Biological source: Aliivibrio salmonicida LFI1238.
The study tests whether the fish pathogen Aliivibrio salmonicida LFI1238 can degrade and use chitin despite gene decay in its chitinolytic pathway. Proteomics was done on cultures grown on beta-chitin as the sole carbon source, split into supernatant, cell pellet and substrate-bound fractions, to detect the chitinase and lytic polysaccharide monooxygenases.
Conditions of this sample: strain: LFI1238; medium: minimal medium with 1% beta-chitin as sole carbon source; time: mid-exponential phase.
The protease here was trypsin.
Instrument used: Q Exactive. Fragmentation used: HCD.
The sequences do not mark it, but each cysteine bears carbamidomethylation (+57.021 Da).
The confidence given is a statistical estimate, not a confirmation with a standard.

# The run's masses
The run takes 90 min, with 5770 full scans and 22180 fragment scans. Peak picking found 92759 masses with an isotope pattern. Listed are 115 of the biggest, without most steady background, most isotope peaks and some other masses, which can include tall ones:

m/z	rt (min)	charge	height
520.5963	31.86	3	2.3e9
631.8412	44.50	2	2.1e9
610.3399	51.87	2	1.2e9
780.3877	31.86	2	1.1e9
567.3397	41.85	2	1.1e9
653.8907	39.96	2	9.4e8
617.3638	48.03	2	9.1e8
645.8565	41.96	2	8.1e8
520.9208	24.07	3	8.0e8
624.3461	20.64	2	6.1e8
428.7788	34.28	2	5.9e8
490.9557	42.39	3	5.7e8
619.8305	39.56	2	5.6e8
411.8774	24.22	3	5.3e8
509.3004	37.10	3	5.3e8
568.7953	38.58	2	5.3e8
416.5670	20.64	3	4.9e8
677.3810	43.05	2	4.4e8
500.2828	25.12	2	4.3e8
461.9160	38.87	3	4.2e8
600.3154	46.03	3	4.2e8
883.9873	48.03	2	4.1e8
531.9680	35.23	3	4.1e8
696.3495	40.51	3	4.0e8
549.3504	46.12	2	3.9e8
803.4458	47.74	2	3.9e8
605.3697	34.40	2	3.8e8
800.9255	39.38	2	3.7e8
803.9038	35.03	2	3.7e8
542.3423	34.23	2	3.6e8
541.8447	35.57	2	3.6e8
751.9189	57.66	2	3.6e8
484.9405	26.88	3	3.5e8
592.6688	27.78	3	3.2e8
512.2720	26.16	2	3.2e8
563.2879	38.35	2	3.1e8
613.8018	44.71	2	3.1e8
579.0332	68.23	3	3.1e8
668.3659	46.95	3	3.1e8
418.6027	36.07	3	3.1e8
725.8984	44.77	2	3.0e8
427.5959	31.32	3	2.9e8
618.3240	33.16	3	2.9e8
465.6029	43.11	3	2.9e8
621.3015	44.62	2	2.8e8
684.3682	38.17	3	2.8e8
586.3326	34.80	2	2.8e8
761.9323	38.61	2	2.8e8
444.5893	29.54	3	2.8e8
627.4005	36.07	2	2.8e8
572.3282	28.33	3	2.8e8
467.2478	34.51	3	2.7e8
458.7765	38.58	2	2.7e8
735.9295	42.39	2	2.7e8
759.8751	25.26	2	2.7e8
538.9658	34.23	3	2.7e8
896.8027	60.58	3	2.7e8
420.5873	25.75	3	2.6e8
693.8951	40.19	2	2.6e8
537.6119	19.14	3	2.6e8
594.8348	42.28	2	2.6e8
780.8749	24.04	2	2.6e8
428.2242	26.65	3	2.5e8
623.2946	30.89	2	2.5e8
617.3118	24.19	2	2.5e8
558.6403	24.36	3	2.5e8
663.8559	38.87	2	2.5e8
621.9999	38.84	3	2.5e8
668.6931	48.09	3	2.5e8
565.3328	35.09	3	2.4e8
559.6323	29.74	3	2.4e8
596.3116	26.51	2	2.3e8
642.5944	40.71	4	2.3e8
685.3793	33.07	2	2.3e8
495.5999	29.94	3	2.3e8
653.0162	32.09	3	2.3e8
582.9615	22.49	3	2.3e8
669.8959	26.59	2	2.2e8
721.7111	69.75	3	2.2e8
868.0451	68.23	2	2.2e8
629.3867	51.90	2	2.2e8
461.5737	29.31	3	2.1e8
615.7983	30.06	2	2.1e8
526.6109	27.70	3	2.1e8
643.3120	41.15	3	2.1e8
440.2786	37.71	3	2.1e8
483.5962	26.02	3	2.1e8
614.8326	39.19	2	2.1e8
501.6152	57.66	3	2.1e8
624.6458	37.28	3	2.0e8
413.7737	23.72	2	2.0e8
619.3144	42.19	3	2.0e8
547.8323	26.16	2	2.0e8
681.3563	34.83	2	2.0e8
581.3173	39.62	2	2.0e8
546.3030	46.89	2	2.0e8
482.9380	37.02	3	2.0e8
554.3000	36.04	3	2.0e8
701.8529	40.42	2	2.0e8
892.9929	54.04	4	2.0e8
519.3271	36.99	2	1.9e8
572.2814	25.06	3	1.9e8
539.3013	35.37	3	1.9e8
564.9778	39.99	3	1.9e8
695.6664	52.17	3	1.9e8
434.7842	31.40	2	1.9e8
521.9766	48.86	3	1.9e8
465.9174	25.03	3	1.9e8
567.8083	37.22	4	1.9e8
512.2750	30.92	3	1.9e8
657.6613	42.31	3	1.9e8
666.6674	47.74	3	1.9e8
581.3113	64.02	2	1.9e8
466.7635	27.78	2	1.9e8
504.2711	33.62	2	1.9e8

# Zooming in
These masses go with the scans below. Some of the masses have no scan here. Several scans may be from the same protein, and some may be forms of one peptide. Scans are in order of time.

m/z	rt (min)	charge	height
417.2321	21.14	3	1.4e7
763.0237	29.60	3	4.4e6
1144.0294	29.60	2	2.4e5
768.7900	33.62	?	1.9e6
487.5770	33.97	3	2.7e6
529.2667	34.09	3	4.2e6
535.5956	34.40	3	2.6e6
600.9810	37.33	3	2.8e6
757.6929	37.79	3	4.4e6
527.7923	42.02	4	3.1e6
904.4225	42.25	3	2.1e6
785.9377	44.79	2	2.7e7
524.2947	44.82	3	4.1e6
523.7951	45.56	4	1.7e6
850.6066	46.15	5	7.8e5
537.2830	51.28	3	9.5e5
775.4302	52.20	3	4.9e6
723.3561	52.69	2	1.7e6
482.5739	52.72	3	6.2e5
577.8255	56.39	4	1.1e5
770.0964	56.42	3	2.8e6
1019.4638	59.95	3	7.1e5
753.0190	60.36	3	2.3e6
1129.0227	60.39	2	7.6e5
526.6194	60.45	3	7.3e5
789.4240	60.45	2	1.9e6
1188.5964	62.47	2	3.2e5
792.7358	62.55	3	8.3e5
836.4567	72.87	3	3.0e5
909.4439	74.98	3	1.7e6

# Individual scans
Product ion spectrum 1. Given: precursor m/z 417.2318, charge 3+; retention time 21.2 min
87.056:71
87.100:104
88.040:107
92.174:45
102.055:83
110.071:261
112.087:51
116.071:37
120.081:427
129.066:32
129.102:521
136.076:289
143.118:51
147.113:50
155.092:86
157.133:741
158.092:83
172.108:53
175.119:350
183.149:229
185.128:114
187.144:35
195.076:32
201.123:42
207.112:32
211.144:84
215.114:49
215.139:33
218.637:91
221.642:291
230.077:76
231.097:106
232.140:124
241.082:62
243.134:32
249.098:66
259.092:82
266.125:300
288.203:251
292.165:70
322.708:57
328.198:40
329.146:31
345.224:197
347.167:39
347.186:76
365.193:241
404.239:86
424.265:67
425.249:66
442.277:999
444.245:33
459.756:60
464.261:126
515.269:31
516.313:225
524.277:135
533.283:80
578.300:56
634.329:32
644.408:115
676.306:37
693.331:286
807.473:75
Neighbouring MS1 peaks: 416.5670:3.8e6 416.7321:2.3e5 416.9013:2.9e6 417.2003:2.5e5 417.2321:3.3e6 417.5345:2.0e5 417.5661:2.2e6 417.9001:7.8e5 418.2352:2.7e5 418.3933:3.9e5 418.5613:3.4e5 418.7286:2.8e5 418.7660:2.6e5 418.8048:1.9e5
Fragment matches:
175.119 → y(1)
288.203 → y(2)
516.313 → y(4)
644.408 → y(5)
322.708 → y(5)²⁺
807.473 → y(6)
404.239 → y(6)²⁺
533.283 → y(8)²⁺
185.128 → b(2)
158.092 → y(1)-NH3
459.756 → y(7)-H2O²⁺
524.277 → y(8)-H2O²⁺
157.133 → a(2)
102.055 → immonium E
112.087 → immonium R-NH3
136.076 → immonium Y
Sequences that fit:
- AIEEYKVELR | 99%
Source protein: Phosphoenolpyruvate-protein phosphotransferase (ptsI, B6EJR1)
Further peaks fit a co-eluting peptide: HQVVNDLPLGR, charge 3, m/z 416.57; its peaks: y(2) 232.140, b(2) 266.125, y(3) 345.224, b(3) 365.193, y(4) 442.277, b(4) 464.261, b(5) 578.300, b(6) 693.331

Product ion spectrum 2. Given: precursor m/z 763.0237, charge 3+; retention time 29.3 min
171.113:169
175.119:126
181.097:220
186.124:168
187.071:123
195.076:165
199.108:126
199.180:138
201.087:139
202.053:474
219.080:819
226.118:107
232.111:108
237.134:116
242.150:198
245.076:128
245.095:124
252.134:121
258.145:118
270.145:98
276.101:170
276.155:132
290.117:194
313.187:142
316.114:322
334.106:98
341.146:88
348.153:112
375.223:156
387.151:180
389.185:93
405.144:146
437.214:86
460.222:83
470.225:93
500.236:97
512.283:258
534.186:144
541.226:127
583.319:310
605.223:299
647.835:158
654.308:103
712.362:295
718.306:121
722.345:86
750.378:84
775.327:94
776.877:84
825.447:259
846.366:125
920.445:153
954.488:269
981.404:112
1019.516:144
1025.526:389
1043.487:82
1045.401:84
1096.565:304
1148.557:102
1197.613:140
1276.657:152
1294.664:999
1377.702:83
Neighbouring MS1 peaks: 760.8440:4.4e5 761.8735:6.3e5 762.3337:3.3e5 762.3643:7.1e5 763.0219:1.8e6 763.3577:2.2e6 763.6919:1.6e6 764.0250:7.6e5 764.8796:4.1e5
Fragment matches:
276.155 → y(2)
375.223 → y(3)
512.283 → y(4)
583.319 → y(5)
712.362 → y(6)
825.447 → y(7)
954.488 → y(8)
1025.526 → y(9)
1096.565 → y(10)
1197.613 → y(11)
1294.664 → y(12)
647.835 → y(12)²⁺
219.080 → b(2)
290.117 → b(3)
405.144 → b(4)
534.186 → b(5)
605.223 → b(6)
718.306 → b(7)
846.366 → b(8)
258.145 → y(2)-H2O
1276.657 → y(12)-H2O
1377.702 → y(13)-CH4SO
226.118 → b(3)-CH4SO
341.146 → b(4)-CH4SO
541.226 → b(6)-CH4SO
654.308 → b(7)-CH4SO
171.113 → int PT-CO
181.097 → int PT-H2O
187.071 → int AD
199.108 → int PT
201.087 → int EA
237.134 → int HV
242.150 → int LQ
245.076 → int DE
245.095 → int M[Oxidation]P
252.134 → int PTA-H2O
270.145 → int PTA
276.101 → int QM[Oxidation]
313.187 → int ALQ
316.114 → int ADE
334.106 → int M[Oxidation]AD
387.151 → int ADEA
389.185 → int LQM[Oxidation]
437.214 → int EAHV
460.222 → int ALQM[Oxidation]
470.225 → int PTAAE
Sequences that fit:
- AM[Oxidation]ADEALQM[Oxidation]PTAAEIEAHVEK | 99%
Source protein: Phosphoenolpyruvate-protein phosphotransferase (ptsI, B6EJR1)

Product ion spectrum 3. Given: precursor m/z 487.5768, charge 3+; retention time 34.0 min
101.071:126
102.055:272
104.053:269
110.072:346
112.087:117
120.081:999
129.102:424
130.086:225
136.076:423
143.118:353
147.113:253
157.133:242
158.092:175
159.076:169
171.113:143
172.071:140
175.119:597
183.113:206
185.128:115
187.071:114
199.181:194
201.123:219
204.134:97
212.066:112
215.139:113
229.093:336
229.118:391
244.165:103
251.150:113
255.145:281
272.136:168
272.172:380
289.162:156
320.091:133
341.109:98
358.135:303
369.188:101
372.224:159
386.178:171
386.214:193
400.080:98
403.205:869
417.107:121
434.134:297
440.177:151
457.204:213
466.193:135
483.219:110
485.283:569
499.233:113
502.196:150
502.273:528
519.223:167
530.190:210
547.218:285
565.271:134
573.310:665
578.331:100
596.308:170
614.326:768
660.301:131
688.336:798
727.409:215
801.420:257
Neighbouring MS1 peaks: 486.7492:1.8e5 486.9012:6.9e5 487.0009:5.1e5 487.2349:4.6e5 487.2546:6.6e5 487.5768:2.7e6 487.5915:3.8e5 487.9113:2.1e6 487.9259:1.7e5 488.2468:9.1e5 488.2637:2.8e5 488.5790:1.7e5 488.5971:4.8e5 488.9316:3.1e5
Fragment matches:
175.119 → y(1)
289.162 → y(2)
403.205 → y(3)
502.273 → y(4)
573.310 → y(5)
688.336 → y(6)
801.420 → y(7)
172.071 → b(2)
434.134 → b(4)
547.218 → b(5)
660.301 → b(6)
158.092 → y(1)-NH3
272.136 → y(2)-NH3
386.178 → y(3)-NH3
417.107 → b(4)-NH3
483.219 → b(5)-CH4SO
530.190 → b(5)-NH3
519.223 → a(5)
320.091 → int GDM[Oxidation]
104.053 → immonium M
112.087 → immonium R-NH3
Sequences that fit:
- NGDM[Oxidation]LILDAVNNR | 99%
Source protein: Phosphoenolpyruvate-protein phosphotransferase (ptsI, B6EJR1)
Further peaks fit a co-eluting peptide: NNEVYLIEVNPR, charge 3, m/z 487.26; its peaks: b(2) 229.093, y(2) 272.172, b(3) 358.135, y(3) 386.214, b(4) 457.204, y(4) 485.283, y(5) 614.326, y(6) 727.409

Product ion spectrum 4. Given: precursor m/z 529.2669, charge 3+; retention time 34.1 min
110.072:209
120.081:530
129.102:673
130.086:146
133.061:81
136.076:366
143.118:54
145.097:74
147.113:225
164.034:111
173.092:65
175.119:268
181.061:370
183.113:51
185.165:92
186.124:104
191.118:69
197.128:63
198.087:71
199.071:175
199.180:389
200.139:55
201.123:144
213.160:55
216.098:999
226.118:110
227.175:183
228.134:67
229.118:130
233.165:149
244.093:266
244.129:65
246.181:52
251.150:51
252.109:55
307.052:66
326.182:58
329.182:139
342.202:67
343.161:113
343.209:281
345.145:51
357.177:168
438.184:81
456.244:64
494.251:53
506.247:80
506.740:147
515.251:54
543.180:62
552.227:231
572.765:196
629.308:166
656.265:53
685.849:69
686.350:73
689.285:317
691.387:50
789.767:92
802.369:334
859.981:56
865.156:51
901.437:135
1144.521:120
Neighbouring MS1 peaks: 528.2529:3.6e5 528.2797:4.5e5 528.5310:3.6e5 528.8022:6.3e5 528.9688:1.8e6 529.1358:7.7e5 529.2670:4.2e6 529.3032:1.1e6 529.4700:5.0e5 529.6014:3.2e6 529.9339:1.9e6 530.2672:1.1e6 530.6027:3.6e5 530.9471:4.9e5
Fragment matches: none
Sequences that fit: unknown

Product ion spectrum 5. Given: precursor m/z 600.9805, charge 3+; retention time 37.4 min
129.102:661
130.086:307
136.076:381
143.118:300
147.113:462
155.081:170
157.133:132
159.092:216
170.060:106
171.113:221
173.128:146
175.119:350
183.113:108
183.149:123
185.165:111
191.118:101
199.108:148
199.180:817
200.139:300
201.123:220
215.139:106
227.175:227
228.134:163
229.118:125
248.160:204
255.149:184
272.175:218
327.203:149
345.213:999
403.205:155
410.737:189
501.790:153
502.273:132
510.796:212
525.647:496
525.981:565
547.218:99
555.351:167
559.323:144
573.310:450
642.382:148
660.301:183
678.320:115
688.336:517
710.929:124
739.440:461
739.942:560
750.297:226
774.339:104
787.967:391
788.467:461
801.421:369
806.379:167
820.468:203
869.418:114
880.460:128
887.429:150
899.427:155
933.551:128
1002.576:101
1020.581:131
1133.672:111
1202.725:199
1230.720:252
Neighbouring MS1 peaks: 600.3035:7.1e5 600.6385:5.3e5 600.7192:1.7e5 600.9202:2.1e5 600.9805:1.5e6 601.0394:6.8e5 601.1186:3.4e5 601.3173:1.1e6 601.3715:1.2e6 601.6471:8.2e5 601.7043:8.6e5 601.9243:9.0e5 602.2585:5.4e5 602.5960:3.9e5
Relative to scan 3, this peptide measures about 340.21 Da heavier. The peaks in common include that scan's y(1), y(3), y(4), y(5), y(6) and y(7). Shifted by that mass: scan 3's b(4) to 774.339 (b(7) here), b(5) to 887.429 (b(8) here).
Fragment matches:
175.119 → y(1)
403.205 → y(3)
502.273 → y(4)
573.310 → y(5)
688.336 → y(6)
801.421 → y(7)
228.134 → b(2)
774.339 → b(7)
887.429 → b(8)
869.418 → b(8)-H2O
200.139 → a(2)
Sequences that fit:
- QVKN[Deamidated]GDMLILDAVNNR | 85%
- Q[Deamidated]VKNGDMLILDAVNNR | 5%
Source protein: Phosphoenolpyruvate-protein phosphotransferase (ptsI, B6EJR1)

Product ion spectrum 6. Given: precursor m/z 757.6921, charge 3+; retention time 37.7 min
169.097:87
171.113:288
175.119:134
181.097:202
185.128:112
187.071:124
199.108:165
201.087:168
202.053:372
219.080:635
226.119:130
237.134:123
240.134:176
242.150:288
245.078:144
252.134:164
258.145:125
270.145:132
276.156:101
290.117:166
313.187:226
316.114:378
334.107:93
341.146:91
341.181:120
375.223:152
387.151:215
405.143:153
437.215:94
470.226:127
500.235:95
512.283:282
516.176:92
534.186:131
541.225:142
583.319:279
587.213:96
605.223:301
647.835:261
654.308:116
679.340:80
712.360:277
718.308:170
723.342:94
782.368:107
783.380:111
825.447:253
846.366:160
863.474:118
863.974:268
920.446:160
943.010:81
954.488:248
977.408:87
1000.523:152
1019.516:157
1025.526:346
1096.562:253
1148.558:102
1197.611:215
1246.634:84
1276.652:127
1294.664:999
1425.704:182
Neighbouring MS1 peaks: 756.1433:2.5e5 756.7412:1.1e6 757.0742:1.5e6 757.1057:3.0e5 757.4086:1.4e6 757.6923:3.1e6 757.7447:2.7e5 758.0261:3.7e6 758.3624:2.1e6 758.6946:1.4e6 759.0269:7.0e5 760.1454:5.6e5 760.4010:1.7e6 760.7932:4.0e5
Compared with scan 2, this peptide measures about 15.99 Da lighter. The peaks in common include that scan's y(6), y(7), y(8), y(9), y(10), y(11), y(12) and y(12)²⁺.
Fragment matches:
276.156 → y(2)
375.223 → y(3)
512.283 → y(4)
583.319 → y(5)
712.360 → y(6)
825.447 → y(7)
954.488 → y(8)
1025.526 → y(9)
1096.562 → y(10)
1197.611 → y(11)
1294.664 → y(12)
647.835 → y(12)²⁺
1425.704 → y(13)
219.080 → b(2)
290.117 → b(3)
405.143 → b(4)
534.186 → b(5)
605.223 → b(6)
718.308 → b(7)
846.366 → b(8)
977.408 → b(9)
258.145 → y(2)-H2O
1276.652 → y(12)-H2O
226.119 → b(3)-CH4SO
341.146 → b(4)-CH4SO
516.176 → b(5)-H2O
541.225 → b(6)-CH4SO
587.213 → b(6)-H2O
654.308 → b(7)-CH4SO
782.368 → b(8)-CH4SO
171.113 → int PT-CO
181.097 → int PT-H2O
185.128 → int AL
187.071 → int AD
199.108 → int PT
201.087 → int EA
237.134 → int HV
242.150 → int LQ
245.078 → int DE
252.134 → int PTA-H2O
270.145 → int PTA
313.187 → int ALQ
316.114 → int ADE
334.107 → int M[Oxidation]AD
341.181 → int PTAA
387.151 → int ADEA
437.215 → int EAHV
470.226 → int PTAAE
Sequences that fit:
- AM[Oxidation]ADEALQMPTAAEIEAHVEK | 99%
Source protein: Phosphoenolpyruvate-protein phosphotransferase (ptsI, B6EJR1)

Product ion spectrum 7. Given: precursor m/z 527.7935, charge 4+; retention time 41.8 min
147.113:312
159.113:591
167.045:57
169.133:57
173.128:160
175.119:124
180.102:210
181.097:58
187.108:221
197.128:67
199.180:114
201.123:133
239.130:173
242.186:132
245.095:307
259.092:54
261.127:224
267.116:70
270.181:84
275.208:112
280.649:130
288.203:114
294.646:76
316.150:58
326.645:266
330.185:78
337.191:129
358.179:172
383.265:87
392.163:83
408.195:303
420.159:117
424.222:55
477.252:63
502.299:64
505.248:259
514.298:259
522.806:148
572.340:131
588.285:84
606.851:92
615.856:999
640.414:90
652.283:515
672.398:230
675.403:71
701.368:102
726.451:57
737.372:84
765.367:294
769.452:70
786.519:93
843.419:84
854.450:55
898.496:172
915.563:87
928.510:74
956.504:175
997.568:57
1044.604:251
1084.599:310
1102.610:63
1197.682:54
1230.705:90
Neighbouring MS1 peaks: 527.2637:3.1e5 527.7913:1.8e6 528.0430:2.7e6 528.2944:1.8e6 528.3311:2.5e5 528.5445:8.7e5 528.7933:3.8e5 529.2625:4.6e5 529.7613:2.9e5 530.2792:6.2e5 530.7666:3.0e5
Fragment matches:
147.113 → y(1)
275.208 → y(2)
786.519 → y(6)
915.563 → y(7)
1044.604 → y(8)
522.806 → y(8)²⁺
572.340 → y(9)²⁺
1230.705 → y(10)
615.856 → y(10)²⁺
672.398 → y(11)²⁺
261.127 → b(2)
408.195 → b(3)
505.248 → b(4)
652.283 → b(5)
765.367 → b(6)
606.851 → y(10)-H2O²⁺
197.128 → b(2)-CH4SO
588.285 → b(5)-CH4SO
701.368 → b(6)-CH4SO
477.252 → a(4)
737.372 → a(6)
159.113 → int SV-CO
173.128 → int IS-CO
187.108 → int SV
201.123 → int IS
242.186 → int LK
245.095 → int PM[Oxidation]
259.092 → int EE
316.150 → int SVE
358.179 → int PM[Oxidation]I
392.163 → int M[Oxidation]FP
Sequences that fit:
- IM[Oxidation]FPM[Oxidation]IISVEEIRELKK | 99%
Source protein: Phosphoenolpyruvate-protein phosphotransferase (ptsI, B6EJR1)

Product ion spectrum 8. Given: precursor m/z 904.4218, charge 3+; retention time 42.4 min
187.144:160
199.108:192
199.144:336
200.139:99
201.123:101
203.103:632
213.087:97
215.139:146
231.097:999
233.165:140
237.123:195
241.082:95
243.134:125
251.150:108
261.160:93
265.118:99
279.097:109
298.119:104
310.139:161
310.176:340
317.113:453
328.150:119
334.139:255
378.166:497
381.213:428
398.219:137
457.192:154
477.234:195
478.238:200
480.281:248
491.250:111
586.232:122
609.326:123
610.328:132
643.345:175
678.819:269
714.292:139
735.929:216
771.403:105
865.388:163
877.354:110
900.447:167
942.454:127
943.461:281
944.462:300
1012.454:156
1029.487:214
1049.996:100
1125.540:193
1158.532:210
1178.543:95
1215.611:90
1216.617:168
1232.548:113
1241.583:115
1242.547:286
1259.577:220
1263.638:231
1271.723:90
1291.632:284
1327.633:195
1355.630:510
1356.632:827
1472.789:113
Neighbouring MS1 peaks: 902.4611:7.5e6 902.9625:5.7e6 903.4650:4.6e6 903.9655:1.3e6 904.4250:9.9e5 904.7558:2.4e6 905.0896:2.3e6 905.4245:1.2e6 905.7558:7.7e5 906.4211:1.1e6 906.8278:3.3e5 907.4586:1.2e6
Fragment matches:
310.176 → y(2)
381.213 → y(3)
480.281 → y(4)
643.345 → y(5)
771.403 → y(6)
900.447 → y(7)
1029.487 → y(8)
1158.532 → y(9)
1259.577 → y(10)
1356.632 → y(11)
678.819 → y(11)²⁺
231.097 → b(2)
378.166 → b(3)
491.250 → b(4)
1242.547 → b(10)
1355.630 → b(11)
1012.454 → y(8)-NH3
213.087 → b(2)-H2O
1178.543 → b(10)-CH4SO
1291.632 → b(11)-CH4SO
203.103 → a(2)
1327.633 → a(11)
199.108 → int PT
233.165 → int FL-CO
261.160 → int FL
310.139 → int PTE-H2O
328.150 → int PTE
457.192 → int PTEE
586.232 → int PTEEE
714.292 → int PTEEEQ
Sequences that fit:
- TEFLFM[Oxidation]DRDALPTEEEQYVAYK | 99%
Source protein: Phosphoenolpyruvate-protein phosphotransferase (ptsI, B6EJR1)

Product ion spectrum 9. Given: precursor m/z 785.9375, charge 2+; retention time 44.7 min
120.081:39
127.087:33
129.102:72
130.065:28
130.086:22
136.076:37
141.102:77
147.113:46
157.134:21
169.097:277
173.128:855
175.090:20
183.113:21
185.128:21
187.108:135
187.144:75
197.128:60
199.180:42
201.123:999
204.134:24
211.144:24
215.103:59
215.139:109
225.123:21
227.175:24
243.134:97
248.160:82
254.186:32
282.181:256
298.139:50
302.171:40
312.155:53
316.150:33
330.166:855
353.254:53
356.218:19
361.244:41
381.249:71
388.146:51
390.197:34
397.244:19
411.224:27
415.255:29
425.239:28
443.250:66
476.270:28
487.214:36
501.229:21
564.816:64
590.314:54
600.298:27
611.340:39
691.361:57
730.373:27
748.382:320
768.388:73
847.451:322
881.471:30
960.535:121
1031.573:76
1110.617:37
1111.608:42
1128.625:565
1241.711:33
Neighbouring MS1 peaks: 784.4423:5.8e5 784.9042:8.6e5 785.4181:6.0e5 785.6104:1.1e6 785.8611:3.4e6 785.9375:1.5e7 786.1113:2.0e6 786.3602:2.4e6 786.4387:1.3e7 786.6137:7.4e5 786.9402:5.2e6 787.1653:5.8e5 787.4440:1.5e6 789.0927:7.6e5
Fragment matches:
147.113 → y(1)
248.160 → y(2)
361.244 → y(3)
476.270 → y(4)
590.314 → y(5)
691.361 → y(6)
748.382 → y(7)
847.451 → y(8)
960.535 → y(9)
1031.573 → y(10)
1128.625 → y(11)
564.816 → y(11)²⁺
1241.711 → y(12)
201.123 → b(2)
330.166 → b(3)
443.250 → b(4)
611.340 → b(6)
129.102 → y(1)-H2O
130.086 → y(1)-NH3
730.373 → y(7)-H2O
1110.617 → y(11)-H2O
1111.608 → y(11)-NH3
183.113 → b(2)-H2O
312.155 → b(3)-H2O
425.239 → b(4)-H2O
173.128 → a(2)
302.171 → a(3)
415.255 → a(4)
141.102 → int PA-CO
157.134 → int AI-CO
169.097 → int PA
185.128 → int AI
187.144 → int IT-CO
197.128 → int IT-H2O
211.144 → int LP
215.139 → int IT
225.123 → int LE-H2O
243.134 → int LE
282.181 → int LPA
356.218 → int LEL
381.249 → int PAIV
388.146 → int GTND
411.224 → int ELPA
Sequences that fit:
- SLELPAIVGTNDITK | 99%
Source protein: Phosphoenolpyruvate-protein phosphotransferase (ptsI, B6EJR1)

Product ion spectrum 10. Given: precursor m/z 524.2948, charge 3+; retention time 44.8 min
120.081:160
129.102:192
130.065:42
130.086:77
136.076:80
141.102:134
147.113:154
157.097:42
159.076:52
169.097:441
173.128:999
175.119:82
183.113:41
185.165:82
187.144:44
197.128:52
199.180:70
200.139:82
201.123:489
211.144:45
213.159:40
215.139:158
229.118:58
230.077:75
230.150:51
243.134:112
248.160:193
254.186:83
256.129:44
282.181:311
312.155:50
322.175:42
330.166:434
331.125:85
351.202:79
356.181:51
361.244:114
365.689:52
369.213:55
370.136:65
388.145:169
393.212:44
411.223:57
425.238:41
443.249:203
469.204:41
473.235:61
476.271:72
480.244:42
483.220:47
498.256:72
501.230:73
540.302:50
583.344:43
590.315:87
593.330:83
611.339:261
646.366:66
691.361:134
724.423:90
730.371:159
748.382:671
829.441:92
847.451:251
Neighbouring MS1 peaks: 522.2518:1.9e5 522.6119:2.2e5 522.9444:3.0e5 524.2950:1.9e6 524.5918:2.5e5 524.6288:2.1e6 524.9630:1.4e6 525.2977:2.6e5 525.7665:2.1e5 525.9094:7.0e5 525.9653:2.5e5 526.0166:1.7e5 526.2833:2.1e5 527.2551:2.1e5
The same neutral mass as scan 9, at another charge and at about the same time. Shared peaks include scan 9's y(1), y(2), y(3), y(4), y(5), y(6), y(7) and y(8).
Fragment matches:
147.113 → y(1)
248.160 → y(2)
361.244 → y(3)
476.271 → y(4)
590.315 → y(5)
691.361 → y(6)
748.382 → y(7)
847.451 → y(8)
201.123 → b(2)
330.166 → b(3)
443.249 → b(4)
540.302 → b(5)
611.339 → b(6)
724.423 → b(7)
129.102 → y(1)-H2O
130.086 → y(1)-NH3
230.150 → y(2)-H2O
730.371 → y(7)-H2O
365.689 → y(7)-H2O²⁺
829.441 → y(8)-H2O
183.113 → b(2)-H2O
312.155 → b(3)-H2O
425.238 → b(4)-H2O
593.330 → b(6)-H2O
173.128 → a(2)
583.344 → a(6)
141.102 → int PA-CO
157.097 → int VG
159.076 → int GT
169.097 → int PA
185.165 → int IV-CO
187.144 → int IT-CO
197.128 → int IT-H2O
211.144 → int LP
213.159 → int IV
215.139 → int IT
229.118 → int DI
230.077 → int ND
243.134 → int LE
282.181 → int LPA
331.125 → int TND
388.145 → int GTND
411.223 → int ELPA
Sequences that fit:
- SLELPAIVGTNDITK | 99%
Source protein: Phosphoenolpyruvate-protein phosphotransferase (ptsI, B6EJR1)

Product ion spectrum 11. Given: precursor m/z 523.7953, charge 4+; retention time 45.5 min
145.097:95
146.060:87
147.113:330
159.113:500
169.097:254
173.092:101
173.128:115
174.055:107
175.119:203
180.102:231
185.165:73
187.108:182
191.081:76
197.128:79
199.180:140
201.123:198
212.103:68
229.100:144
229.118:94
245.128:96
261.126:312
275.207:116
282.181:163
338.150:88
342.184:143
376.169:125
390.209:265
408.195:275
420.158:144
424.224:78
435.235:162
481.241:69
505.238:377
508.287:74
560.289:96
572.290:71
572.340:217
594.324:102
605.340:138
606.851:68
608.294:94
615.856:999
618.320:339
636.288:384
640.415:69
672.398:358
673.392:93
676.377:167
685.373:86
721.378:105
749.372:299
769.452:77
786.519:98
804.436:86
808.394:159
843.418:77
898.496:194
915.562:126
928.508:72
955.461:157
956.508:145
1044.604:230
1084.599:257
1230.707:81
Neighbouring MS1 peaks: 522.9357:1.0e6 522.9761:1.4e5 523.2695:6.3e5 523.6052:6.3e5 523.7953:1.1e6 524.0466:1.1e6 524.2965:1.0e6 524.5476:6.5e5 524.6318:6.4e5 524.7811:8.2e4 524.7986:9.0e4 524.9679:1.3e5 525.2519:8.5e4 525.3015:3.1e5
Against scan 7, this peptide measures about 15.99 Da lighter. The peaks in common include that scan's y(2), y(6), y(7), y(8), y(9)²⁺, y(10), y(10)²⁺ and y(11)²⁺. Shifted by that mass: that scan's b(5) to 636.288, b(6) to 749.372.
Fragment matches:
147.113 → y(1)
275.207 → y(2)
786.519 → y(6)
915.562 → y(7)
1044.604 → y(8)
572.340 → y(9)²⁺
1230.707 → y(10)
615.856 → y(10)²⁺
672.398 → y(11)²⁺
261.126 → b(2)
408.195 → b(3)
636.288 → b(5)
749.372 → b(6)
606.851 → y(10)-H2O²⁺
197.128 → b(2)-CH4SO
572.290 → b(5)-CH4SO
685.373 → b(6)-CH4SO
608.294 → a(5)
721.378 → a(6)
342.184 → int PMI
376.169 → int FPM
Sequences that fit:
- IM[Oxidation]FPMIISVEEIRELKK | 95%
Source protein: Phosphoenolpyruvate-protein phosphotransferase (ptsI, B6EJR1)

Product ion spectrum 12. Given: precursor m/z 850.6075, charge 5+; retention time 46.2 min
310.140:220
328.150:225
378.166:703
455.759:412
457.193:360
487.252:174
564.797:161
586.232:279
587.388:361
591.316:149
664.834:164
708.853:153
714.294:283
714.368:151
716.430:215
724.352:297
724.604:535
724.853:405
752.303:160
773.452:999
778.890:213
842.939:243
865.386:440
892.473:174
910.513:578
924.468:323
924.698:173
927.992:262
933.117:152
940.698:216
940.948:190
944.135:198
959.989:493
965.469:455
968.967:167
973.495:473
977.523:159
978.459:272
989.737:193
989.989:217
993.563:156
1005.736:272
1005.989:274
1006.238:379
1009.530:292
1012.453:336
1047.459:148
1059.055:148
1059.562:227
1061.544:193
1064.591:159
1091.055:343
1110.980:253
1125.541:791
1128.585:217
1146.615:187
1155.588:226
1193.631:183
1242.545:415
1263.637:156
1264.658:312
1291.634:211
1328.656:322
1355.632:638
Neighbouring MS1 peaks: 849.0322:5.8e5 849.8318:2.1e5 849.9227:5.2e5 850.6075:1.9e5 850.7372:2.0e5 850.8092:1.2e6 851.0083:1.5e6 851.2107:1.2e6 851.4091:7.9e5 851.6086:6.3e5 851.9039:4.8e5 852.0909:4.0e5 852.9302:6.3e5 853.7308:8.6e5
Compared with scan 8, this peptide measures about 1537.76 Da heavier. Recurring here: scan 8's b(3), b(10) and b(11).
Fragment matches:
587.388 → y(5)
716.430 → y(6)
773.452 → y(7)
910.513 → y(8)
455.759 → y(8)²⁺
1128.585 → y(10)
564.797 → y(10)²⁺
1328.656 → y(12)
664.834 → y(12)²⁺
714.368 → y(13)²⁺
778.890 → y(14)²⁺
842.939 → y(15)²⁺
924.468 → y(16)²⁺
959.989 → y(17)²⁺
1009.530 → y(18)²⁺
1091.055 → y(19)²⁺
933.117 → y(24)³⁺
965.469 → y(25)³⁺
378.166 → b(3)
1242.545 → b(10)
1355.632 → b(11)
1064.591 → y(10)-CH4SO
1193.631 → y(11)-CH4SO
1264.658 → y(12)-CH4SO
892.473 → y(16)-CH4SO²⁺
927.992 → y(17)-CH4SO²⁺
977.523 → y(18)-CH4SO²⁺
1059.055 → y(19)-CH4SO²⁺
1291.634 → b(11)-CH4SO
310.140 → int PTE-H2O
328.150 → int PTE
457.193 → int PTEE
586.232 → int PTEEE
714.294 → int PTEEEQ
1059.562 → y(19)-CH4SO²⁺ iso1
Sequences that fit:
- TEFLFM[Oxidation]DRDALPTEEEQYVAYKEVAEAM[Oxidation]HGESVIIR | 90%
Source protein: Phosphoenolpyruvate-protein phosphotransferase (ptsI, B6EJR1)

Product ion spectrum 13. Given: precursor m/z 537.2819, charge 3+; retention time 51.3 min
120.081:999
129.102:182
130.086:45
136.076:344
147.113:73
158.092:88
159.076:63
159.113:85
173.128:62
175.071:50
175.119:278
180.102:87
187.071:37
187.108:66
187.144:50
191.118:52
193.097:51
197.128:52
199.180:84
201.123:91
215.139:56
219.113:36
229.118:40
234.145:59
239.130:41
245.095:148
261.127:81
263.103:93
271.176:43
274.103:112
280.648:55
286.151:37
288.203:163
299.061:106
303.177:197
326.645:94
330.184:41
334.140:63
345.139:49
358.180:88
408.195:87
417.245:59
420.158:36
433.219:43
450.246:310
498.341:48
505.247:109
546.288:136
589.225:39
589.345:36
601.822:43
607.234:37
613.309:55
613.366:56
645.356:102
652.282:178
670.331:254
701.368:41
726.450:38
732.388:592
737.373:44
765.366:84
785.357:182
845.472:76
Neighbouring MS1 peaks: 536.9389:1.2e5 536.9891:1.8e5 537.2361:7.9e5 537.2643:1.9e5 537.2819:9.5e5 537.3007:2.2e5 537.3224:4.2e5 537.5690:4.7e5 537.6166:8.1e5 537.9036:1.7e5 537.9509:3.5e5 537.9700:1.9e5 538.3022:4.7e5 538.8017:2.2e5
Compared with scan 7, the neutral mass is about 498.32 Da lighter. Recurring here: that scan's b(2), b(3), b(4), b(5) and b(6). Shifted by that mass: scan 7's y(6) to 288.203 (y(2) here), y(7) to 417.245 (y(3) here), y(8) to 546.288 (y(4) here), y(10) to 732.388 (y(6) here).
Fragment matches:
175.119 → y(1)
288.203 → y(2)
417.245 → y(3)
546.288 → y(4)
645.356 → y(5)
732.388 → y(6)
845.472 → y(7)
601.822 → y(10)²⁺
261.127 → b(2)
408.195 → b(3)
505.247 → b(4)
652.282 → b(5)
765.366 → b(6)
158.092 → y(1)-NH3
271.176 → y(2)-NH3
197.128 → b(2)-CH4SO
701.368 → b(6)-CH4SO
737.373 → a(6)
159.113 → int SV-CO
173.128 → int IS-CO
187.108 → int SV
201.123 → int IS
229.118 → int VE
245.095 → int PM[Oxidation]
358.180 → int PM[Oxidation]I
120.081 → immonium F
Sequences that fit:
- IM[Oxidation]FPM[Oxidation]IISVEEIR | 99%
Source protein: Phosphoenolpyruvate-protein phosphotransferase (ptsI, B6EJR1)
Further peaks fit a co-eluting peptide: TGDAFDAFDGYFGAR, charge 3, m/z 537.24; its peaks: b(2) 159.076, b(3) 274.103, y(3) 303.177, b(4) 345.139, y(4) 450.246, b(6) 607.234, y(5) 613.309, y(6) 670.331, y(7) 785.357

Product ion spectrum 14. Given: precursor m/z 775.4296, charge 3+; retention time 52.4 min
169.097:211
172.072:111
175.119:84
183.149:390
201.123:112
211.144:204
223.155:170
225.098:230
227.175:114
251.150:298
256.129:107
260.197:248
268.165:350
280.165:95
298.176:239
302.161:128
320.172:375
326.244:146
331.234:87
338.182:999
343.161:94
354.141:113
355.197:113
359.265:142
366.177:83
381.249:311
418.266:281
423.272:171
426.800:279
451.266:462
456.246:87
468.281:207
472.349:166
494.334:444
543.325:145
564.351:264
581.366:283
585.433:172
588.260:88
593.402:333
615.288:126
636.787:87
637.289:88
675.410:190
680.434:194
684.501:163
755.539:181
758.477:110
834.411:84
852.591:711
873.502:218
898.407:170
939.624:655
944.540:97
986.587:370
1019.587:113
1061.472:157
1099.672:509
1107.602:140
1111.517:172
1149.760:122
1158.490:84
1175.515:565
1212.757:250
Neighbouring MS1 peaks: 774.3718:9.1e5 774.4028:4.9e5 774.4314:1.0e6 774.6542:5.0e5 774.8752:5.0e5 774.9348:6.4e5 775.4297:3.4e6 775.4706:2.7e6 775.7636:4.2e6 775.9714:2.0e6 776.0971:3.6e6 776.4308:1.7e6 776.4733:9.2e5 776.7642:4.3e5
Fragment matches:
260.197 → y(2)
359.265 → y(3)
472.349 → y(4)
585.433 → y(5)
684.501 → y(6)
755.539 → y(7)
852.591 → y(8)
426.800 → y(8)²⁺
939.624 → y(9)
1149.760 → y(11)
172.072 → b(2)
898.407 → b(8)
1061.472 → b(9)
1175.515 → b(10)
588.260 → b(10)²⁺
636.787 → b(11)²⁺
834.411 → b(8)-CH4SO
1111.517 → b(10)-CH4SO
1158.490 → b(10)-NH3
256.129 → int SPA
268.165 → int PAV
280.165 → int PLS-H2O
298.176 → int PLS
320.172 → int ISH-H2O
326.244 → int VLL
338.182 → int ISH
355.197 → int SPAV
381.249 → int PAVL
451.266 → int ISHL
494.334 → int PAVLL
593.402 → int PAVLLV
637.289 → b(11)²⁺ iso1
Sequences that fit:
- GNEM[Oxidation]ISHLYNPLSPAVLLVIK | 99%
Source protein: Phosphoenolpyruvate-protein phosphotransferase (ptsI, B6EJR1)

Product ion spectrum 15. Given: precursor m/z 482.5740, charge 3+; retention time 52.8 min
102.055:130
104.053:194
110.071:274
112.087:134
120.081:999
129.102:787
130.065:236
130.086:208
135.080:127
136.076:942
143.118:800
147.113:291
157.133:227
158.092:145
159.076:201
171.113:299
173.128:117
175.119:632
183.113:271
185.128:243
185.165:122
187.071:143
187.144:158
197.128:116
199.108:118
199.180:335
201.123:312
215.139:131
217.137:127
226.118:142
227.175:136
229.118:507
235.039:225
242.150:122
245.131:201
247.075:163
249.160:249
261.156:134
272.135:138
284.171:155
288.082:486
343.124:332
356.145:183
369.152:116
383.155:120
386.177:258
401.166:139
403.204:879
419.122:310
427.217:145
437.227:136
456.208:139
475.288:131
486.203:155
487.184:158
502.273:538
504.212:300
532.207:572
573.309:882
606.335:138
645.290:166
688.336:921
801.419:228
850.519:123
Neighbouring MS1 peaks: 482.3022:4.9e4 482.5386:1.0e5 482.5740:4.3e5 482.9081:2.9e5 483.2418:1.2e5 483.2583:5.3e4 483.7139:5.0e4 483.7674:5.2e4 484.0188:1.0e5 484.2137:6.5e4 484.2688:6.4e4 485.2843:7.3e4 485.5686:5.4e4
Relative to scan 5, the neutral mass is about 355.22 Da lighter. Recurring here: scan 5's y(1), y(3), y(4), y(5), y(6) and y(7). Shifted by that mass: scan 5's b(7) to 419.122 (b(4) here), b(8) to 532.207 (b(5) here).
Fragment matches:
175.119 → y(1)
403.204 → y(3)
502.273 → y(4)
573.309 → y(5)
688.336 → y(6)
801.419 → y(7)
288.082 → b(3)
419.122 → b(4)
532.207 → b(5)
645.290 → b(6)
158.092 → y(1)-NH3
272.135 → y(2)-NH3
386.177 → y(3)-NH3
504.212 → a(5)
104.053 → immonium M
112.087 → immonium R-NH3
Sequences that fit:
- N[Deamidated]GDMLILDAVNNR | 98%
Source protein: Phosphoenolpyruvate-protein phosphotransferase (ptsI, B6EJR1)

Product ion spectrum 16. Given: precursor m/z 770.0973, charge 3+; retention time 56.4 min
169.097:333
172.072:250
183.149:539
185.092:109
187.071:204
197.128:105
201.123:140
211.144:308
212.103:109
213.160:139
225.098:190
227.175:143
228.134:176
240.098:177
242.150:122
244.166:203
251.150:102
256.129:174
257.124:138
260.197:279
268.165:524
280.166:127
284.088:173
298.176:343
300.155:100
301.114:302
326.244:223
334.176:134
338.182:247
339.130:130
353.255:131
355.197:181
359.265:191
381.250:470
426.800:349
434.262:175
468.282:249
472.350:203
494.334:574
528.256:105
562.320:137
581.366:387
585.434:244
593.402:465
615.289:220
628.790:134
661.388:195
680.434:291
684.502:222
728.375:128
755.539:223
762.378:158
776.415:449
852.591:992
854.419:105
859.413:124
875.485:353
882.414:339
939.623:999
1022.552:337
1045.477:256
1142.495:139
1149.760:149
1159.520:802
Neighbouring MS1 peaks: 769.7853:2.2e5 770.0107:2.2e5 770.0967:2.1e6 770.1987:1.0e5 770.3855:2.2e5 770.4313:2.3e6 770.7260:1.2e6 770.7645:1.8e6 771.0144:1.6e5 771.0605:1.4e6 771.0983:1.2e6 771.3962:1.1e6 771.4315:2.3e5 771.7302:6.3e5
Relative to scan 14, this peptide measures about 16.00 Da lighter. Shared peaks include that scan's y(4), y(5), y(6), y(7), y(8), y(8)²⁺, y(9) and y(11). Shifted by that mass, divided by the ion's charge: scan 14's b(8) to 882.414, b(9) to 1045.477, b(10) to 1159.520, b(11)²⁺ to 628.790.
Fragment matches:
260.197 → y(2)
359.265 → y(3)
472.350 → y(4)
585.434 → y(5)
684.502 → y(6)
755.539 → y(7)
852.591 → y(8)
426.800 → y(8)²⁺
939.623 → y(9)
1149.760 → y(11)
172.072 → b(2)
301.114 → b(3)
882.414 → b(8)
1045.477 → b(9)
1159.520 → b(10)
628.790 → b(11)²⁺
284.088 → b(3)-NH3
1142.495 → b(10)-NH3
854.419 → a(8)
256.129 → int SPA
268.165 → int PAV
280.166 → int PLS-H2O
298.176 → int PLS
326.244 → int VLL
338.182 → int ISH
355.197 → int SPAV
381.250 → int PAVL
494.334 → int PAVLL
528.256 → int HLYN
593.402 → int PAVLLV
Sequences that fit:
- GNEMISHLYNPLSPAVLLVIK | 99%
Source protein: Phosphoenolpyruvate-protein phosphotransferase (ptsI, B6EJR1)
Further peaks fit a co-eluting peptide: GELNFTELQQQFVDVQSSIK, charge 3, m/z 770.73; its peaks: b(2) 187.071, b(3) 300.155, y(4) 434.262, y(5) 562.320, y(6) 661.388, y(7) 776.415, y(8) 875.485, y(9) 1022.552

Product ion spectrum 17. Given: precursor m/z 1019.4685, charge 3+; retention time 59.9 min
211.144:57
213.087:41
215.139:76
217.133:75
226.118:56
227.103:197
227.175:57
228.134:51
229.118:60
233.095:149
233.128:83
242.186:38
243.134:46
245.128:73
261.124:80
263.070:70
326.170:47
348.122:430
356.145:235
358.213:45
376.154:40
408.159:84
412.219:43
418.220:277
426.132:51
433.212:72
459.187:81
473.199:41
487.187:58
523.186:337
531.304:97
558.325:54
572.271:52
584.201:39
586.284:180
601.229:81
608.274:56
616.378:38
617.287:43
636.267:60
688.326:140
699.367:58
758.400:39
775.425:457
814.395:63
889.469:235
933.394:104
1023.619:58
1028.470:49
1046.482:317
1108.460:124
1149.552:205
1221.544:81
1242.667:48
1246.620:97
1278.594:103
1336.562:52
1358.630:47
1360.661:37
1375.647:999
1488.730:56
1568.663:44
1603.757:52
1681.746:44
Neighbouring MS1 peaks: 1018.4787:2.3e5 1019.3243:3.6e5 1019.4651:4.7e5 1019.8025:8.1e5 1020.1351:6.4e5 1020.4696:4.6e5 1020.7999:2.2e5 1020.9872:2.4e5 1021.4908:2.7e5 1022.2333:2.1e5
Fragment matches:
418.220 → y(3)
531.304 → y(4)
775.425 → y(6)
889.469 → y(7)
1149.552 → y(9)
1278.594 → y(10)
1375.647 → y(11)
688.326 → y(11)²⁺
1488.730 → y(12)
1603.757 → y(13)
233.095 → b(2)
348.122 → b(3)
933.394 → b(9)
1046.482 → b(10)
572.271 → b(11)²⁺
1568.663 → b(14)
1681.746 → b(15)
758.400 → y(6)-NH3
1358.630 → y(11)-NH3
1028.470 → b(10)-H2O
211.144 → int LP
217.133 → int PF-CO
227.103 → int PE
228.134 → int IGG
229.118 → int DI
233.128 → int PY-CO
245.128 → int PF
261.124 → int PY
263.070 → int M[Oxidation]D
326.170 → int DLP
356.145 → int PEE
358.213 → int PFL
376.154 → int M[Oxidation]DL
408.159 → int PYM[Oxidation]
426.132 → int YM[Oxidation]D
487.187 → int PEEM
523.186 → int PYM[Oxidation]D
601.229 → int PEEMN
636.267 → int PYM[Oxidation]DL
Sequences that fit:
- TMDIGGDKDLPYM[Oxidation]DLPEEMNPFLGWR | 99%
Source protein: Phosphoenolpyruvate-protein phosphotransferase (ptsI, B6EJR1)

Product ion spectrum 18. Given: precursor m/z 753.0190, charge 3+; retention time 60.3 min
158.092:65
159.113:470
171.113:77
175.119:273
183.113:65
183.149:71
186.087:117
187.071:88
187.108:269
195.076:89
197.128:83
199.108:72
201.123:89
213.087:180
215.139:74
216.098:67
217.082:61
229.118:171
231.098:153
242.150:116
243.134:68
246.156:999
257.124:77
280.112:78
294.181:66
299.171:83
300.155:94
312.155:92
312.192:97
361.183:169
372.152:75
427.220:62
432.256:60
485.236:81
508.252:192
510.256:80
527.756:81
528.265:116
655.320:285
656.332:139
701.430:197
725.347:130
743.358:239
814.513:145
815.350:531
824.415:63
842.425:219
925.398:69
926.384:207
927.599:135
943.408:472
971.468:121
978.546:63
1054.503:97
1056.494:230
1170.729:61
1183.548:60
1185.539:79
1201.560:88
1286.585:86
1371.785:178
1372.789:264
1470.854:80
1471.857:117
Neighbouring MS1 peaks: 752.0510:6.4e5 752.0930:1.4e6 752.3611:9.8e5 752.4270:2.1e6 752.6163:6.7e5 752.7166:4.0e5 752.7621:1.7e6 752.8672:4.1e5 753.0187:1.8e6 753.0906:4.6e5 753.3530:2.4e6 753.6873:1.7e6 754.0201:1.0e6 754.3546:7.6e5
Fragment matches:
175.119 → y(1)
246.156 → y(2)
361.183 → y(3)
508.252 → y(4)
655.320 → y(5)
815.350 → y(6)
943.408 → y(7)
1056.494 → y(8)
1185.539 → y(9)
1286.585 → y(10)
199.108 → b(2)
312.192 → b(3)
528.265 → b(5)
743.358 → b(7)
842.425 → b(8)
971.468 → b(9)
1201.560 → b(11)
158.092 → y(1)-NH3
925.398 → y(7)-H2O
926.384 → y(7)-NH3
294.181 → b(3)-H2O
510.256 → b(5)-H2O
725.347 → b(7)-H2O
824.415 → b(8)-H2O
1054.503 → b(10)-H2O
1183.548 → b(11)-H2O
171.113 → a(2)
183.113 → int IS-H2O
187.071 → int DA
201.123 → int IS
213.087 → int ET-H2O
215.139 → int EI-CO
216.098 → int SQ
217.082 → int SE
229.118 → int VE
231.098 → int ET
242.150 → int IQ
243.134 → int EI
427.220 → int PISE
Sequences that fit:
- TPISESQVETEIQCFFDAR | 99%
Source protein: Phosphoenolpyruvate-protein phosphotransferase (ptsI, B6EJR1)

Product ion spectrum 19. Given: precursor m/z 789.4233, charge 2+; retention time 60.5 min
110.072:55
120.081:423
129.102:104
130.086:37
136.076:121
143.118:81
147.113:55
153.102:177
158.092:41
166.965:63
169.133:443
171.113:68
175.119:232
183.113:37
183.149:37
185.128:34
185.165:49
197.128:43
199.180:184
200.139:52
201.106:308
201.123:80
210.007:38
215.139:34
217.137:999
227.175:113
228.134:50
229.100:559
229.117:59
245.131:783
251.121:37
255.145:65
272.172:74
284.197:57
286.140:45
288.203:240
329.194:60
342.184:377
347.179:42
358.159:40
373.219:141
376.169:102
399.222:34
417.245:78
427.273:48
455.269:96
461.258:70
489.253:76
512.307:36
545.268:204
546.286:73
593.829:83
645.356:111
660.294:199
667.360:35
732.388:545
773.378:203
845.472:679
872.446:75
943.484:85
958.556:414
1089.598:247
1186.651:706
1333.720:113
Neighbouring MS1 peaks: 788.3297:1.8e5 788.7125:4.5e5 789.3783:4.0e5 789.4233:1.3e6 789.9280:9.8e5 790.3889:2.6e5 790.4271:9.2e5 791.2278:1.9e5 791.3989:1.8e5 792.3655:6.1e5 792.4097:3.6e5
Against scan 13, this peptide measures about 31.99 Da lighter. Shared peaks include that scan's y(1), y(2), y(3), y(4), y(5), y(6) and y(7).
Fragment matches:
175.119 → y(1)
288.203 → y(2)
417.245 → y(3)
546.286 → y(4)
645.356 → y(5)
732.388 → y(6)
845.472 → y(7)
958.556 → y(8)
1089.598 → y(9)
1186.651 → y(10)
593.829 → y(10)²⁺
1333.720 → y(11)
667.360 → y(11)²⁺
245.131 → b(2)
489.253 → b(4)
158.092 → y(1)-NH3
217.137 → a(2)
461.258 → a(4)
183.113 → int IS-H2O
199.180 → int II-CO
201.106 → int PM-CO
201.123 → int IS
227.175 → int II
229.100 → int PM
229.117 → int VE
342.184 → int PMI
358.159 → int VEE
376.169 → int MFP
455.269 → int PMII
120.081 → immonium F
Sequences that fit:
- IMFPMIISVEEIR | 99%
Source protein: Phosphoenolpyruvate-protein phosphotransferase (ptsI, B6EJR1)

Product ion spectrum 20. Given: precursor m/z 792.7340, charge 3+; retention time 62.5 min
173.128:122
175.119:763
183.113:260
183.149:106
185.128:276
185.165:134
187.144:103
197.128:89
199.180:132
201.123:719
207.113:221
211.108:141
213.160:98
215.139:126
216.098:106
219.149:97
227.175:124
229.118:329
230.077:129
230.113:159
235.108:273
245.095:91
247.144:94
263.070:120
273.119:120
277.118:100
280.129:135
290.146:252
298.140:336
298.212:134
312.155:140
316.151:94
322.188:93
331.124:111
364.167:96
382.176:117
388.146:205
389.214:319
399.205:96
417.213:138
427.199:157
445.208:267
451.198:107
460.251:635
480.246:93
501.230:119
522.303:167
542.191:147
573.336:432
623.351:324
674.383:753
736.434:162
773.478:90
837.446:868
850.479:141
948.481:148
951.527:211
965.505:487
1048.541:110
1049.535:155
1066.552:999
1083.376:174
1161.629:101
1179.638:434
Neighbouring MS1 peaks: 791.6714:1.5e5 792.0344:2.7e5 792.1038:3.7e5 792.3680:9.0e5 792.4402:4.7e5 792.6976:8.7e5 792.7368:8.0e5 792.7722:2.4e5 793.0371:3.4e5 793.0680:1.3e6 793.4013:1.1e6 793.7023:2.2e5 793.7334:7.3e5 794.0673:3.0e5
Fragment matches:
175.119 → y(1)
290.146 → y(2)
389.214 → y(3)
460.251 → y(4)
573.336 → y(5)
674.383 → y(6)
837.446 → y(7)
965.505 → y(8)
1066.552 → y(9)
1179.638 → y(10)
229.118 → b(2)
316.151 → b(3)
273.119 → y(2)-NH3
948.481 → y(8)-NH3
1048.541 → y(9)-H2O
1049.535 → y(9)-NH3
1161.629 → y(10)-H2O
211.108 → b(2)-H2O
298.140 → b(3)-H2O
445.208 → b(4)-H2O
201.123 → a(2)
185.128 → int LA
187.144 → int LT-CO
197.128 → int LT-H2O
207.113 → int SF-CO
215.139 → int LT
216.098 → int TN
230.077 → int ND
230.113 → int TQ
235.108 → int SF
331.124 → int TND
364.167 → int SFF-H2O
382.176 → int SFF
388.146 → int GTND
Sequences that fit:
- EVSFFSIGTNDLTQYTLAVDR | 90%
Source protein: Phosphoenolpyruvate-protein phosphotransferase (ptsI, B6EJR1)
Further peaks fit a co-eluting peptide: M[Oxidation]KDDEWM[Oxidation]DILDTNLTSIFR, charge 3, m/z 792.37; its peaks: y(2) 322.188, y(4) 522.303, y(5) 623.351, y(6) 736.434, y(7) 850.479, y(8) 951.527, b(8) 1083.376

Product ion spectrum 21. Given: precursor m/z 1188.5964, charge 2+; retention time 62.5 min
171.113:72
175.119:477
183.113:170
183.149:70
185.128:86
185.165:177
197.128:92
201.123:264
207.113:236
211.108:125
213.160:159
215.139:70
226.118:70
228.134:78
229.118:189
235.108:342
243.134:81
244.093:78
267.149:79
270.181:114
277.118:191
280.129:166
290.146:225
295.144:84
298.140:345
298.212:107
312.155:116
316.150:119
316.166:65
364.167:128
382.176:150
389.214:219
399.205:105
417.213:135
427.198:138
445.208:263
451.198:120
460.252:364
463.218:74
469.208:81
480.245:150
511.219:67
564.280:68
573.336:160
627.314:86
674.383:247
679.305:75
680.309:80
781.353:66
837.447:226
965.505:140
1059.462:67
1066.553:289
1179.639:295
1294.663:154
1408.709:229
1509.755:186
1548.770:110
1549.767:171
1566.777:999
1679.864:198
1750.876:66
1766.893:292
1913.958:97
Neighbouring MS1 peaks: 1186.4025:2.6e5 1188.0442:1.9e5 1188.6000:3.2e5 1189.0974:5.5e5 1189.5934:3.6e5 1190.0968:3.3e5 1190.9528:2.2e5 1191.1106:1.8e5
Same neutral mass as scan 20, in a different charge state and at about the same time. Shared peaks include scan 20's y(3), y(4), y(5), y(6), y(7), y(8), y(9) and y(10).
Fragment matches:
175.119 → y(1)
290.146 → y(2)
389.214 → y(3)
460.252 → y(4)
573.336 → y(5)
674.383 → y(6)
837.447 → y(7)
965.505 → y(8)
1066.553 → y(9)
1179.639 → y(10)
1294.663 → y(11)
1408.709 → y(12)
1509.755 → y(13)
1566.777 → y(14)
1679.864 → y(15)
1766.893 → y(16)
1913.958 → y(17)
229.118 → b(2)
316.150 → b(3)
463.218 → b(4)
1548.770 → y(14)-H2O
211.108 → b(2)-H2O
298.140 → b(3)-H2O
445.208 → b(4)-H2O
679.305 → b(6)-H2O
201.123 → a(2)
171.113 → int IG
185.128 → int LA
197.128 → int LT-H2O
207.113 → int SF-CO
215.139 → int LT
235.108 → int SF
267.149 → int FF-CO
295.144 → int FF
364.167 → int SFF-H2O
382.176 → int SFF
469.208 → int SFFS
1549.767 → y(14)-H2O iso1
Sequences that fit:
- EVSFFSIGTNDLTQYTLAVDR | 90%
Source protein: Phosphoenolpyruvate-protein phosphotransferase (ptsI, B6EJR1)

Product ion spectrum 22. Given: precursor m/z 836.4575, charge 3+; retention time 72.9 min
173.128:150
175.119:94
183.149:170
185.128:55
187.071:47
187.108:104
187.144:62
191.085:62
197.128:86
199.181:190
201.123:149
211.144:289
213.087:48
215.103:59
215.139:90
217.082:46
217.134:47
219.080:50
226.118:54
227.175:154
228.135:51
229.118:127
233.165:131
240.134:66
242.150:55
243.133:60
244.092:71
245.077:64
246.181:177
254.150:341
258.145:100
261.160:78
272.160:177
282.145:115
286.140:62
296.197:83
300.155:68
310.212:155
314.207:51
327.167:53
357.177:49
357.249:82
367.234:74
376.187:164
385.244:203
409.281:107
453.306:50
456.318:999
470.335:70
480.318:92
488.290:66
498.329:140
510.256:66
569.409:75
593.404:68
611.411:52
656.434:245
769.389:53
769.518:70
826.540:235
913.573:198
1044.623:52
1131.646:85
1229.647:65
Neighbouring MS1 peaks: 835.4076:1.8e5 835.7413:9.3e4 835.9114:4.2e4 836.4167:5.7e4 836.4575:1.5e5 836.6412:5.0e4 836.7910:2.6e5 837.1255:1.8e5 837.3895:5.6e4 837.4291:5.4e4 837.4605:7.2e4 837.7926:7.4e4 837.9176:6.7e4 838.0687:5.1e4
Fragment matches:
246.181 → y(2)
456.318 → y(4)
656.434 → y(6)
769.518 → y(7)
826.540 → y(8)
913.573 → y(9)
1131.646 → y(11)
272.160 → b(3)
385.244 → b(4)
498.329 → b(5)
611.411 → b(6)
1229.647 → b(12)
254.150 → b(3)-H2O
367.234 → b(4)-H2O
480.318 → b(5)-H2O
593.404 → b(6)-H2O
357.249 → a(4)
470.335 → a(5)
173.128 → int SL-CO
183.149 → int IP-CO
191.085 → int SM-CO
199.181 → int LL-CO
201.123 → int SL
211.144 → int IP
217.082 → int DE-CO
219.080 → int SM
227.175 → int LL
229.118 → int LD
240.134 → int SGI-H2O
245.077 → int DE
258.145 → int SGI
286.140 → int GLD
296.197 → int SLL-H2O
310.212 → int PLV
314.207 → int SLL
Sequences that fit:
- ASLLLLGM[Oxidation]GLDEFSMSGISIPLVK | 98%
Source protein: Phosphoenolpyruvate-protein phosphotransferase (ptsI, B6EJR1)

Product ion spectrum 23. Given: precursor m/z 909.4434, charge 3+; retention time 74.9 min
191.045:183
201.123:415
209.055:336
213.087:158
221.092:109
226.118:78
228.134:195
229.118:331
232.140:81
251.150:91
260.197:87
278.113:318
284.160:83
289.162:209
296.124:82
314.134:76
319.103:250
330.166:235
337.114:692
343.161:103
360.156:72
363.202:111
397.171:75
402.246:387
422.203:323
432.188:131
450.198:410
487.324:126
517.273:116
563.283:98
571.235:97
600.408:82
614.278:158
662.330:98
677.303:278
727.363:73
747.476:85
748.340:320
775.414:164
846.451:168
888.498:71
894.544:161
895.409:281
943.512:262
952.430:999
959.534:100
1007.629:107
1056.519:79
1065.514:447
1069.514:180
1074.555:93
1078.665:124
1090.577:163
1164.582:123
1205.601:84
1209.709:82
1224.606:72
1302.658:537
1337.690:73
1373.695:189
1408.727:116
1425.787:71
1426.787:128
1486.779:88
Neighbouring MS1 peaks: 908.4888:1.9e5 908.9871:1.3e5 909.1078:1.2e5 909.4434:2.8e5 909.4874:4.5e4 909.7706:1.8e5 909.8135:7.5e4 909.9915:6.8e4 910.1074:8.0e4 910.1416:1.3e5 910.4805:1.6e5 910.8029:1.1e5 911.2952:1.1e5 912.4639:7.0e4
Fragment matches:
232.140 → y(2)
289.162 → y(3)
402.246 → y(4)
517.273 → y(5)
677.303 → y(6)
748.340 → y(7)
895.409 → y(8)
952.430 → y(9)
1065.514 → y(10)
1164.582 → y(11)
229.118 → b(2)
330.166 → b(3)
1056.519 → b(10)
201.123 → a(2)
228.134 → int IGG
296.124 → int PSE-H2O
314.134 → int PSE
343.161 → int NLD
614.278 → int PSETAQ
Sequences that fit:
- DLTPSETAQINLDYVLGFACDIGGR picked at isotope +1 | 95%
Source protein: Phosphoenolpyruvate-protein phosphotransferase (ptsI, B6EJR1)

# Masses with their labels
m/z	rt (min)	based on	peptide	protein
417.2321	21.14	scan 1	AIEEYKVELR	ptsI
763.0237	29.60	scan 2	AM[Oxidation]ADEALQM[Oxidation]PTAAEIEAHVEK	ptsI
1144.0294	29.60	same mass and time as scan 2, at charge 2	AM[Oxidation]ADEALQM[Oxidation]PTAAEIEAHVEK	ptsI
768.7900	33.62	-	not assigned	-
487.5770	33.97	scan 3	NGDM[Oxidation]LILDAVNNR	ptsI
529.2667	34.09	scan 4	not assigned	-
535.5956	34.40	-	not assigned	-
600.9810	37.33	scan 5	QVKN[Deamidated]GDMLILDAVNNR	ptsI
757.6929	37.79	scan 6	AM[Oxidation]ADEALQMPTAAEIEAHVEK	ptsI
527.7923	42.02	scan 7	IM[Oxidation]FPM[Oxidation]IISVEEIRELKK	ptsI
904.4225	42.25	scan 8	TEFLFM[Oxidation]DRDALPTEEEQYVAYK	ptsI
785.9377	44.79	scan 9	SLELPAIVGTNDITK	ptsI
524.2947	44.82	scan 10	SLELPAIVGTNDITK	ptsI
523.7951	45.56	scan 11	IM[Oxidation]FPMIISVEEIRELKK	ptsI
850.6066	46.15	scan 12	TEFLFM[Oxidation]DRDALPTEEEQYVAYKEVAEAM[Oxidation]HGESVIIR	ptsI
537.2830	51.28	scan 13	IM[Oxidation]FPM[Oxidation]IISVEEIR	ptsI
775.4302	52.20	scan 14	GNEM[Oxidation]ISHLYNPLSPAVLLVIK	ptsI
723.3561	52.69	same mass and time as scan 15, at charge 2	N[Deamidated]GDMLILDAVNNR	ptsI
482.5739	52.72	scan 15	N[Deamidated]GDMLILDAVNNR	ptsI
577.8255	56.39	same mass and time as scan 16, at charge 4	GNEMISHLYNPLSPAVLLVIK	ptsI
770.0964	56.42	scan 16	GNEMISHLYNPLSPAVLLVIK	ptsI
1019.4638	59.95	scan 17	TMDIGGDKDLPYM[Oxidation]DLPEEMNPFLGWR	ptsI
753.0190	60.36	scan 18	TPISESQVETEIQCFFDAR	ptsI
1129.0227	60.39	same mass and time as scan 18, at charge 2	TPISESQVETEIQCFFDAR	ptsI
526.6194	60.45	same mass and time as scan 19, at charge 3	IMFPMIISVEEIR	ptsI
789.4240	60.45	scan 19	IMFPMIISVEEIR	ptsI
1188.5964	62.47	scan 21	EVSFFSIGTNDLTQYTLAVDR	ptsI
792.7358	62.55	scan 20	EVSFFSIGTNDLTQYTLAVDR	ptsI
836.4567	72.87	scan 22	ASLLLLGM[Oxidation]GLDEFSMSGISIPLVK	ptsI
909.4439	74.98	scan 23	DLTPSETAQINLDYVLGFACDIGGR picked at isotope +1	ptsI

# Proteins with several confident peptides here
- Scans 1, 2, 3, 5, 6, 7, 8, 9, 10, 11, 12, 13, 14, 15, 16, 17, 18, 19, 20, 21, 22 and 23: 15 peptides of Phosphoenolpyruvate-protein phosphotransferase (ptsI, B6EJR1). These scans cover residues 29-47, 162-186, 196-226, 297-358, 388-414, 445-486, 511-534 and 547-567 of its 574 residues.